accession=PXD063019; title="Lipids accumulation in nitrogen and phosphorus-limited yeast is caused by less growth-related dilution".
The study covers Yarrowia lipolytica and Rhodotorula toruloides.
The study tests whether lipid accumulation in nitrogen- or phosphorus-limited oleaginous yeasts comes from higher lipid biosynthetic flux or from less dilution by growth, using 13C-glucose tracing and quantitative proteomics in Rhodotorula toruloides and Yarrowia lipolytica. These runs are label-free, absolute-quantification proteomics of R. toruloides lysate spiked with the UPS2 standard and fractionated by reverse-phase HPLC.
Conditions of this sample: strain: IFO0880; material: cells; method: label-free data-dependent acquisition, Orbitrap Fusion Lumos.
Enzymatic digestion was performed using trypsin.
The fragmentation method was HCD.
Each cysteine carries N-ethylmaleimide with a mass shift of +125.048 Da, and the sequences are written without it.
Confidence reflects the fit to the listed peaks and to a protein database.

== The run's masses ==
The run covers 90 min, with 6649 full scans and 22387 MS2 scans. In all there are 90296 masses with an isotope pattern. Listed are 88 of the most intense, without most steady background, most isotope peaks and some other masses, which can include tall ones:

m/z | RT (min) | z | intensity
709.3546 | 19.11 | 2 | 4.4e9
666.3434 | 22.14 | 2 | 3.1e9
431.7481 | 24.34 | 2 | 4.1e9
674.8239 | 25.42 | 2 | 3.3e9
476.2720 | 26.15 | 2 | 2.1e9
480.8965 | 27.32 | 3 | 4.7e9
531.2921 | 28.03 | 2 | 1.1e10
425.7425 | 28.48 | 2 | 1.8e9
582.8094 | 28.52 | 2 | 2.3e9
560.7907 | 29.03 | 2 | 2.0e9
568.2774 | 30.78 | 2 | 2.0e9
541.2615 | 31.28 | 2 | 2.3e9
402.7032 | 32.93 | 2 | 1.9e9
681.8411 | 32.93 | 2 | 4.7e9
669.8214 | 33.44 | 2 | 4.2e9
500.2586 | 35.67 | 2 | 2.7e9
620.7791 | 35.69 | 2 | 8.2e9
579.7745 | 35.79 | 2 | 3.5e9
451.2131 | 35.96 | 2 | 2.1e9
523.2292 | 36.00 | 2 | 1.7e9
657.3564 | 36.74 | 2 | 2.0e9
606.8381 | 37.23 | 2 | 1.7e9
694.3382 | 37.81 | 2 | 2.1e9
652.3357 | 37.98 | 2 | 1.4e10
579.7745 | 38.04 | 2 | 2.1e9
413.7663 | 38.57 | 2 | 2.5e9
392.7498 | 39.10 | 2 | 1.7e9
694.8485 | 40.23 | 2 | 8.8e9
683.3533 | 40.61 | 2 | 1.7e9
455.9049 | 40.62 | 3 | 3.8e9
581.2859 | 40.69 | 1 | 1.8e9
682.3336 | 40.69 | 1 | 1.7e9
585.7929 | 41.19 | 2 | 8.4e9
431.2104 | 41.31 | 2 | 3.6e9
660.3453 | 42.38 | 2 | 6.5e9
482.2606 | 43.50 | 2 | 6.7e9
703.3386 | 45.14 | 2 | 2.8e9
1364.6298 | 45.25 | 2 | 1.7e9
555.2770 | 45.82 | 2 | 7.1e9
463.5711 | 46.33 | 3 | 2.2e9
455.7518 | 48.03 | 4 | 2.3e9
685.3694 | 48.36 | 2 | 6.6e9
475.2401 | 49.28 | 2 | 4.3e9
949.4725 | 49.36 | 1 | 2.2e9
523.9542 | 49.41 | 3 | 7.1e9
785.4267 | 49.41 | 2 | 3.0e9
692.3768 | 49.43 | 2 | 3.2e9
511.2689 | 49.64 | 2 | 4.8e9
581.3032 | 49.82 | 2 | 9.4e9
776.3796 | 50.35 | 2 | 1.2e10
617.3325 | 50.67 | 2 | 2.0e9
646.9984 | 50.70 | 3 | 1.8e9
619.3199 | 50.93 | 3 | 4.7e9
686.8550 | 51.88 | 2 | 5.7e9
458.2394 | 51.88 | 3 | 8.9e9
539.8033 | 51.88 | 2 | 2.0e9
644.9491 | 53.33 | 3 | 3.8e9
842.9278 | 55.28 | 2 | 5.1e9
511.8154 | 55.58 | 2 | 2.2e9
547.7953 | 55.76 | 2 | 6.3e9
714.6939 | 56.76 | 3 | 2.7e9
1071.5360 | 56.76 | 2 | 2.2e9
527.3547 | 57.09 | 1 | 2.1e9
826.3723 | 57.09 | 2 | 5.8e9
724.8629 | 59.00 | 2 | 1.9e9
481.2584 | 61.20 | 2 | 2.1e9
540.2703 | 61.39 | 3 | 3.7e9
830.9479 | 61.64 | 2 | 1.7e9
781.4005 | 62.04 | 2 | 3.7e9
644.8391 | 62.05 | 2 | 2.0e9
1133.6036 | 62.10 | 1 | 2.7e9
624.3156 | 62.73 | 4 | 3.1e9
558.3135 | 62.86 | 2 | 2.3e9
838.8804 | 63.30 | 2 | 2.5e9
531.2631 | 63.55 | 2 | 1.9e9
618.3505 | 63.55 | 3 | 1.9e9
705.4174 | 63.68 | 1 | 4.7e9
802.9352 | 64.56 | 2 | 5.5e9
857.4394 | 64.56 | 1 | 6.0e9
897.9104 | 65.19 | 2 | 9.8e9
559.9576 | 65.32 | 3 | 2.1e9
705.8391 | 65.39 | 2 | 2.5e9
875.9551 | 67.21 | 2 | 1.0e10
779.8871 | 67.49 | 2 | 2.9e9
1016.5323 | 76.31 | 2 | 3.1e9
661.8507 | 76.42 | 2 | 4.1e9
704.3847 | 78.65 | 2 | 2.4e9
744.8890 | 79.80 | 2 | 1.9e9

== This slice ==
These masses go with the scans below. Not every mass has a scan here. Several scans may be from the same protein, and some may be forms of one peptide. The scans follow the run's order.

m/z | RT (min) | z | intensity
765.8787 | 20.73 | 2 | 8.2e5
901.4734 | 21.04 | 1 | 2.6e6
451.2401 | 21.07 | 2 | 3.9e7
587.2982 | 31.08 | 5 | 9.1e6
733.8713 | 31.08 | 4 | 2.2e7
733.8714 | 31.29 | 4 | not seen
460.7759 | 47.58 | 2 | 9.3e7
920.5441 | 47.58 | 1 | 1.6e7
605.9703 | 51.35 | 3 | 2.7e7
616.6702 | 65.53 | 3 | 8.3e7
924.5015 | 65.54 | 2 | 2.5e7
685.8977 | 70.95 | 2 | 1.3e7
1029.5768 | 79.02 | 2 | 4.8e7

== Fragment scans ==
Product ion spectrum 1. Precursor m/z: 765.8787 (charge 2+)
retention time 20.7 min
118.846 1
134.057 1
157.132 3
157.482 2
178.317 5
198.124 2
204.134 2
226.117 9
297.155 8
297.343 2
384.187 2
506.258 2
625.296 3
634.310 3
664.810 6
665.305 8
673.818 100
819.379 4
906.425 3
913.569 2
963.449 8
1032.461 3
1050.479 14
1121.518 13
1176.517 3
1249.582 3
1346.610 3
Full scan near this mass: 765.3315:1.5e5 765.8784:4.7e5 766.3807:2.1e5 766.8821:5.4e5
Ranking:
  ALPQASGSGGAGASGSAGK (prob. 99%)
Interpreted peaks:
157.132,a2
198.124,int. PQ-CO
204.134,y2
226.117,int. PQ
297.155,int. PQA
384.187,int. PQAS
506.258,y6
625.296,y16²⁺
634.310,y8
664.810,y17-H2O²⁺
665.305,y17-NH3²⁺
673.818,y17²⁺
906.425,y12
963.449,y13
1032.461,y14-H2O
1050.479,y14
1121.518,y15
1249.582,y16

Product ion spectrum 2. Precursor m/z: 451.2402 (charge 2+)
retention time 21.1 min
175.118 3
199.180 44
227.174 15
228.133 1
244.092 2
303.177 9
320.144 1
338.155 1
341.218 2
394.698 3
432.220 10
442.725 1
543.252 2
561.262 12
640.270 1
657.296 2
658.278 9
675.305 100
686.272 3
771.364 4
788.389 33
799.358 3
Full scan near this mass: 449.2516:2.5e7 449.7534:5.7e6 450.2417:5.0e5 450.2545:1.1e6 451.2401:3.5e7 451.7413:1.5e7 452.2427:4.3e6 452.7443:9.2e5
Ranking:
  ILNEEGAR (prob. 99%)
Interpreted peaks:
175.118,y1
199.180,a2
227.174,b2
228.133,int. LN
244.092,int. NE
303.177,y3
338.155,y6²⁺
341.218,b3
394.698,y7²⁺
432.220,y4
442.725,p-NH3²⁺
543.252,y5-H2O
561.262,y5
657.296,y6-H2O
658.278,y6-NH3
675.305,y6
771.364,y7-NH3
788.389,y7

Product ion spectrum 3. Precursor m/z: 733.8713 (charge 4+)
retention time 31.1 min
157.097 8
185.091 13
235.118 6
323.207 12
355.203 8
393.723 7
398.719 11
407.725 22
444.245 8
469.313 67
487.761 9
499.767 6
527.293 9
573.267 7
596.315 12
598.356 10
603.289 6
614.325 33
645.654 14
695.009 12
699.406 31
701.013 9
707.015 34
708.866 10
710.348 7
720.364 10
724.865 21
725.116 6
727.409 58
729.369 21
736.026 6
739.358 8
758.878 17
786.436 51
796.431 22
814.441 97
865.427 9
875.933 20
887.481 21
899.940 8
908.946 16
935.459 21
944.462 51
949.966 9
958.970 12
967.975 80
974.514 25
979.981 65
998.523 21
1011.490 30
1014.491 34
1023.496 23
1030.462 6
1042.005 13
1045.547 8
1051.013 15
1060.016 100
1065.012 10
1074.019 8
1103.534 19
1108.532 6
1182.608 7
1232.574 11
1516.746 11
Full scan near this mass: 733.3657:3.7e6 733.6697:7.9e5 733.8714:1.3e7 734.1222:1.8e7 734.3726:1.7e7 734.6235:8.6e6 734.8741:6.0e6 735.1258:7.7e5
Ranking:
  RQLESLSPSPSPHPTDSAASTSTEPPKK (prob. 99%)
Interpreted peaks:
157.097,int. SP-CO
185.091,int. SP
235.118,int. PH
323.207,int. PPK
355.203,b6-H2O²⁺
393.723,y7²⁺
398.719,b7-H2O²⁺
407.725,b7²⁺
444.245,y8²⁺
469.313,y4
487.761,y9²⁺
499.767,b9²⁺
527.293,b4
596.315,b5-H2O
598.356,y5
603.289,int. PSPSPH
614.325,b5
645.654,y19³⁺
699.406,y6
707.015,y21³⁺
708.866,b13²⁺
710.348,y14²⁺
727.409,b6
729.369,p-H2O⁴⁺
736.026,y22³⁺
758.878,y15²⁺
786.436,y7
796.431,b7-H2O
814.441,b7
865.427,b16²⁺
875.933,y17²⁺
887.481,y8
899.940,b17-H2O²⁺
908.946,b17²⁺
935.459,b18-H2O²⁺
944.462,b18²⁺
958.970,y19-H2O²⁺
967.975,y19²⁺
974.514,y9
979.981,b19²⁺
998.523,b9
1011.490,y20²⁺
1014.491,b20-H2O²⁺
1023.496,b20²⁺
1045.547,y10
1051.013,y21-H2O²⁺
1060.016,y21²⁺
1065.012,b21-H2O²⁺
1074.019,b21²⁺
1103.534,y22²⁺
1108.532,b22-H2O²⁺
1182.608,b11
1232.574,b24²⁺
1516.746,y15

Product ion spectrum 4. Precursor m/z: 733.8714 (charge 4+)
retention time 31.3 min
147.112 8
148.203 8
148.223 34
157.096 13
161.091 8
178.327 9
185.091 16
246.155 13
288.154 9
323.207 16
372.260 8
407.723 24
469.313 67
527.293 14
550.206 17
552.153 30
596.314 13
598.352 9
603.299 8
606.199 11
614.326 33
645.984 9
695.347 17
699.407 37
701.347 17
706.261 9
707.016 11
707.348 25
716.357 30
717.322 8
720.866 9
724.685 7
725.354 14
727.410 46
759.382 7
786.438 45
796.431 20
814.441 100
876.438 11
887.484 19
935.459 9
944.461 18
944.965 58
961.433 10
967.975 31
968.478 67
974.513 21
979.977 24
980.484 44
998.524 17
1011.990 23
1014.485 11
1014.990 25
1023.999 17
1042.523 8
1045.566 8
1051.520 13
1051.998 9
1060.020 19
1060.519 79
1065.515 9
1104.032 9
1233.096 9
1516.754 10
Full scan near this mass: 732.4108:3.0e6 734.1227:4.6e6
The same precursor as scan 3 and at about the same time. The peaks in common include that scan's y6, y7, y8, y9, y15, y19²⁺, y21²⁺ and y21³⁺.
Ranking:
  RQLESLSPSPSPHPTDSAASTSTEPPKK (prob. 99%)
Interpreted peaks:
147.112,y1
157.096,int. SP-CO
185.091,int. SP
288.154,int. SLS
323.207,int. PPK
372.260,y3
407.723,b7²⁺
469.313,y4
527.293,b4
596.314,b5-H2O
598.352,y5
614.326,b5
699.407,y6
701.347,y14-H2O²⁺
707.016,y21³⁺
707.348,y21³⁺+i
716.357,b21³⁺
727.410,b6
786.438,y7
796.431,b7-H2O
814.441,b7
887.484,y8
935.459,b18-H2O²⁺
944.461,b18²⁺
967.975,y19²⁺
968.478,y19²⁺+i
974.513,y9
979.977,b19²⁺
980.484,b19²⁺+i
998.524,b9
1014.485,b20-H2O²⁺
1014.990,b20-NH3²⁺
1060.020,y21²⁺
1065.515,b21-NH3²⁺
1516.754,y15

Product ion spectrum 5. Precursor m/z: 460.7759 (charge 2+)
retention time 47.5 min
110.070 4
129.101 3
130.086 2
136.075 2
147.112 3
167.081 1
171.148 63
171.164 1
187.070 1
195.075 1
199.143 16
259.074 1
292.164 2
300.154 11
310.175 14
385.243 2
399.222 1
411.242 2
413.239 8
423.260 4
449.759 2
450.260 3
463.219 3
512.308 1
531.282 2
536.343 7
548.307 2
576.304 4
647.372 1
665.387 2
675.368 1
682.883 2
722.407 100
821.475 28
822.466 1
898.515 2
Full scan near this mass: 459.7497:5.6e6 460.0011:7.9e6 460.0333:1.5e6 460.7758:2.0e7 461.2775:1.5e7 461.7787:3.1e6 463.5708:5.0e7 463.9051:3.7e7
Ranking:
  VVGELLYK (prob. 99%)
Interpreted peaks:
129.101,y1-H2O
130.086,y1-NH3
136.075,imm. Y
147.112,y1
171.148,a2
187.070,int. GE
199.143,b2
292.164,y2-H2O
300.154,int. GEL
310.175,y2
399.222,int. VGEL
411.242,y7²⁺
413.239,int. GELL
423.260,y3
536.343,y4
647.372,y5-H2O
665.387,y5
722.407,y6
821.475,y7

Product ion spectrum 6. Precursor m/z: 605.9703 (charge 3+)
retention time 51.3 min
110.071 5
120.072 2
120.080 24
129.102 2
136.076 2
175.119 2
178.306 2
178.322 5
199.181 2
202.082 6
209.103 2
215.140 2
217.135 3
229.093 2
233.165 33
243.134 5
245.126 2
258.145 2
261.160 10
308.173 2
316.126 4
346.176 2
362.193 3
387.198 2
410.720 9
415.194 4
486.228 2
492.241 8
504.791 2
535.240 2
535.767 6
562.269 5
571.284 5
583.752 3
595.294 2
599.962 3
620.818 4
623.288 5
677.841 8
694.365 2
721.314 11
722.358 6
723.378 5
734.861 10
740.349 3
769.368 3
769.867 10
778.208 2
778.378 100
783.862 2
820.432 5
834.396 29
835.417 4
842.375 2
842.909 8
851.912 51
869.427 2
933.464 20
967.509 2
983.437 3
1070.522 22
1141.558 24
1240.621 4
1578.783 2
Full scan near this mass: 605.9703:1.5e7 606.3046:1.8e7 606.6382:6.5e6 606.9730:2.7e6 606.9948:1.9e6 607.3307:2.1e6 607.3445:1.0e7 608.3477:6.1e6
Ranking:
  IFSNNVAHVLNDETSR (prob. 99%)
Interpreted peaks:
110.071,imm. H
120.080,imm. F
175.119,y1
202.082,int. SN
209.103,int. AH
229.093,int. NN
233.165,a2
245.126,y2-NH3
261.160,b2
308.173,int. VAH
316.126,int. SNN
346.176,y3-NH3
415.194,int. SNNV
492.241,y4
535.767,y9²⁺
571.284,y10²⁺
599.962,p-H2O³⁺
620.818,y11²⁺
677.841,y12²⁺
721.314,y6
734.861,y13²⁺
769.368,b14-NH3²⁺
769.867,y14-NH3²⁺
778.378,y14²⁺
834.396,y7
842.909,y15-H2O²⁺
851.912,y15²⁺
933.464,y8
1070.522,y9
1141.558,y10
1240.621,y11

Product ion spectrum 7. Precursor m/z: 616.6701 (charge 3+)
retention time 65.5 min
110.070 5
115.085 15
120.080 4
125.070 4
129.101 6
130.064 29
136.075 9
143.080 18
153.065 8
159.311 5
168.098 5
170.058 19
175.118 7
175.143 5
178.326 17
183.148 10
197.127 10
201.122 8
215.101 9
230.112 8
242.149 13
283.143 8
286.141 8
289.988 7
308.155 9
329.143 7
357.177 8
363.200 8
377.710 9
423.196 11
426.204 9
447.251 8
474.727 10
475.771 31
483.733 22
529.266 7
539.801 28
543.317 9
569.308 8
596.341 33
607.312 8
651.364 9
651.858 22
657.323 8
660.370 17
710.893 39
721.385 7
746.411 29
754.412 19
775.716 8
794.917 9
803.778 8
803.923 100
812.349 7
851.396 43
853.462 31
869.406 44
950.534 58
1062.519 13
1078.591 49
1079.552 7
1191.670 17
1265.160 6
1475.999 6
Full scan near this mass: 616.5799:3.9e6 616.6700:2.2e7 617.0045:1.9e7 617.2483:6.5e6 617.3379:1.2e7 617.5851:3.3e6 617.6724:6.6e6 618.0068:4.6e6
Ranking:
  AAVDATQLGAPVHELISR (prob. 99%)
Interpreted peaks:
110.070,imm. H
115.085,a2
125.070,b2-H2O
143.080,b2
175.118,y1
197.127,int. PV
201.122,int. IS
215.101,int. VD
230.112,int. TQ
242.149,b3
357.177,b4
377.710,y6²⁺
475.771,y8²⁺
529.266,b6
539.801,y10²⁺
569.308,y16³⁺
596.341,y11²⁺
607.312,b13-H2O²⁺
651.364,y12-H2O²⁺
651.858,y12-NH3²⁺
657.323,b7
660.370,y12²⁺
710.893,y13²⁺
746.411,y14²⁺
754.412,y6
794.917,y15-H2O²⁺
803.923,y15²⁺
853.462,y16²⁺
950.534,y8
1078.591,y10
1191.670,y11

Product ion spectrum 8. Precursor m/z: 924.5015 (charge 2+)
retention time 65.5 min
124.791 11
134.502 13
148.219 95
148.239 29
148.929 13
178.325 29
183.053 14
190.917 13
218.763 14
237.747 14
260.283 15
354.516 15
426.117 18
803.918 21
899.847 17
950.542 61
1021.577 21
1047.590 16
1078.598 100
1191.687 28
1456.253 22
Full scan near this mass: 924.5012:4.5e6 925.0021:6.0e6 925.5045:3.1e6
Same neutral mass as scan 7, at another charge and at about the same time. The peaks in common include scan 7's y8, y10 and y11.
Ranking:
  AAVDATQLGAPVHELISR (prob. 90%)
Interpreted peaks:
950.542,y8
1021.577,y9
1078.598,y10
1191.687,y11

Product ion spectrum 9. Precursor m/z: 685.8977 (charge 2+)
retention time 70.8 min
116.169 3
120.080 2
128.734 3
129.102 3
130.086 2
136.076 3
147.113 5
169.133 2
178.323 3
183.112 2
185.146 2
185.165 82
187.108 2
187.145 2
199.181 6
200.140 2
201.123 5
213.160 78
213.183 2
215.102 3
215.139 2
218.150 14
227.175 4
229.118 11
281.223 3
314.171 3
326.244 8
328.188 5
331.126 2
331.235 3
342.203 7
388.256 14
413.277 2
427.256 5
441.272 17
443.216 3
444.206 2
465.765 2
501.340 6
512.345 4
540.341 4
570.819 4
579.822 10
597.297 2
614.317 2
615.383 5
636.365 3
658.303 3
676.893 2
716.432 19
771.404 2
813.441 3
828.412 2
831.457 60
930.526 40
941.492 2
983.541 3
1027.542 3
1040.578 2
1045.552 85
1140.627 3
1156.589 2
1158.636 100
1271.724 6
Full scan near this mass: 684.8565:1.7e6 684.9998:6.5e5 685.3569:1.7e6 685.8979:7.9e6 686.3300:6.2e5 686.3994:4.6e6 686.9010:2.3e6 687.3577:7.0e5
Ranking:
  VLLDVDTNIGIAK (prob. 99%)
Interpreted peaks:
129.102,y1-H2O
130.086,y1-NH3
147.113,y1
185.165,a2
187.108,int. DV-CO
199.181,int. LL-CO
200.140,y2-H2O
201.123,y2-NH3
213.160,b2
215.102,int. DV
218.150,y2
227.175,int. LL
229.118,int. LD
326.244,b3
328.188,int. LDV
331.126,int. DTN
331.235,y3
342.203,int. LLD
388.256,y4
413.277,a4
441.272,b4
443.216,int. LDVD
444.206,int. DTNI
465.765,y9²⁺
501.340,y5
512.345,a5
540.341,b5
570.819,y11-H2O²⁺
579.822,y11²⁺
615.383,y6
636.365,y12²⁺
676.893,p-H2O²⁺
716.432,y7
813.441,y8-H2O
831.457,y8
930.526,y9
983.541,b9
1027.542,y10-H2O
1045.552,y10
1140.627,y11-H2O
1158.636,y11
1271.724,y12

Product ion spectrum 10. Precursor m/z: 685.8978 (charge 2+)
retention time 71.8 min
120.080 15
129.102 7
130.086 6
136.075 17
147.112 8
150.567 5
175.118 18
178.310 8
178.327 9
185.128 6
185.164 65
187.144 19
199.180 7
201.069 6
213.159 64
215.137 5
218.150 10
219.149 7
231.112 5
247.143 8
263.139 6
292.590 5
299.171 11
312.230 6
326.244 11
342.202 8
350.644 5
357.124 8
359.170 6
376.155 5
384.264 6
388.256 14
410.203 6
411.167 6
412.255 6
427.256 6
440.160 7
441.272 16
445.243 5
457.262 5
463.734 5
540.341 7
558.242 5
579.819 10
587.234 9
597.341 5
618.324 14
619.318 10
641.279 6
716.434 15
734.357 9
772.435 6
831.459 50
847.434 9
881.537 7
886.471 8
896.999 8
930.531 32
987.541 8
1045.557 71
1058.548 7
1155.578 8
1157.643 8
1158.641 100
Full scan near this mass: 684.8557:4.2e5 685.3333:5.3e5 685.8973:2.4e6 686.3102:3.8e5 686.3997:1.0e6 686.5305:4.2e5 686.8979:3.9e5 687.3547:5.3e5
The same precursor as scan 9. Recurring here: scan 9's y2, y4, y7, y8, y9, y10, y11 and y11²⁺.
Ranking:
  VLLDVDTNIGIAK (prob. 99%)
Interpreted peaks:
129.102,y1-H2O
130.086,y1-NH3
147.112,y1
185.128,int. IA
185.164,a2
213.159,b2
218.150,y2
326.244,b3
342.202,int. LLD
388.256,y4
441.272,b4
457.262,y9-NH3²⁺
540.341,b5
579.819,y11²⁺
716.434,y7
831.459,y8
930.531,y9
1045.557,y10
1158.641,y11

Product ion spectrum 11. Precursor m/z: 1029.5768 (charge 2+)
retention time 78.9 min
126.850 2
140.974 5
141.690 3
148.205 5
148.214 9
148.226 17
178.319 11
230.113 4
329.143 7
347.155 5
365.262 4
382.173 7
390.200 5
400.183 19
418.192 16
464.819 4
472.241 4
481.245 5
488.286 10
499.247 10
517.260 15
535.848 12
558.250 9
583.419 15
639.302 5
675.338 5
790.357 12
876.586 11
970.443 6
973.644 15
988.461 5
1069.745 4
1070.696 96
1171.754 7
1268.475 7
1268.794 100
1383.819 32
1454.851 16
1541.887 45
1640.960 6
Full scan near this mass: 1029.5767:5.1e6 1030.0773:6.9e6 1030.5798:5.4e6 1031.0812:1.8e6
Ranking:
  STSAAVSADPTPPPPVPILLK (prob. 99%)
Interpreted peaks:
230.113,int. SAA
329.143,b4-H2O
347.155,b4
390.200,a5
400.183,b5-H2O
418.192,b5
488.286,int. PPPPV
499.247,b6-H2O
517.260,b6
535.848,y10²⁺
583.419,y5
790.357,b9
876.586,y8
970.443,b11-H2O
973.644,y9
988.461,b11
1070.696,y10
1171.754,y11
1268.794,y12
1383.819,y13
1454.851,y14
1541.887,y15
1640.960,y16

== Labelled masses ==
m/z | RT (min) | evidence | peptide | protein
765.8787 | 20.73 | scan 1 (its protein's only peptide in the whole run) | ALPQASGSGGAGASGSAGK | FGENESH: predicted gene_2.372 protein (A0A0K3C9N0) (rests on one peptide)
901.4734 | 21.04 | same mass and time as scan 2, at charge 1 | ILNEEGAR | Mitochondrial aspartate-glutamate transporter AGC1 (A0A0K3CJZ1)
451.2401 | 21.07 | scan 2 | ILNEEGAR | Mitochondrial aspartate-glutamate transporter AGC1 (A0A0K3CJZ1)
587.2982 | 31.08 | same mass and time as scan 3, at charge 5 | RQLESLSPSPSPHPTDSAASTSTEPPKK | Pre-mRNA-splicing factor 18 (A0A2S9ZXU8)
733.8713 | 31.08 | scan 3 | RQLESLSPSPSPHPTDSAASTSTEPPKK | Pre-mRNA-splicing factor 18 (A0A2S9ZXU8)
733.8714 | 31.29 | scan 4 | RQLESLSPSPSPHPTDSAASTSTEPPKK | Pre-mRNA-splicing factor 18 (A0A2S9ZXU8)
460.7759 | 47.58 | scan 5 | VVGELLYK | Mitochondrial aspartate-glutamate transporter AGC1 (A0A0K3CJZ1)
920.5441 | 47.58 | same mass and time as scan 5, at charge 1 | VVGELLYK | Mitochondrial aspartate-glutamate transporter AGC1 (A0A0K3CJZ1)
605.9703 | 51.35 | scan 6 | IFSNNVAHVLNDETSR | Pre-mRNA-splicing factor 18 (A0A2S9ZXU8)
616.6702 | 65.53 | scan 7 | AAVDATQLGAPVHELISR | non-specific serine/threonine protein kinase (A0A2T0AGX7)
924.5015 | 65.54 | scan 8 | AAVDATQLGAPVHELISR | non-specific serine/threonine protein kinase (A0A2T0AGX7)
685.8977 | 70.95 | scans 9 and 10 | VLLDVDTNIGIAK | Mitochondrial aspartate-glutamate transporter AGC1 (A0A0K3CJZ1)
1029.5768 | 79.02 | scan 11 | STSAAVSADPTPPPPVPILLK | non-specific serine/threonine protein kinase (A0A2T0AGX7)

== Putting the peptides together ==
- Scans 2, 5, 9 and 10: 3 peptides of Mitochondrial aspartate-glutamate transporter AGC1 (FGENESH: predicted gene_9.465, A0A0K3CJZ1). These scans cover residues 398-405, 609-616 and 678-690 of its 693 residues.
- Scans 3, 4 and 6: 2 peptides of Pre-mRNA-splicing factor 18 (AAT19DRAFT_11316, A0A2S9ZXU8). These scans cover residues 13-40 and 364-379 of its 426 residues.
- Scans 7, 8 and 11: 2 peptides of non-specific serine/threonine protein kinase (AAT19DRAFT_12662, A0A2T0AGX7). These scans cover residues 10-27 and 53-73 of its 297 residues.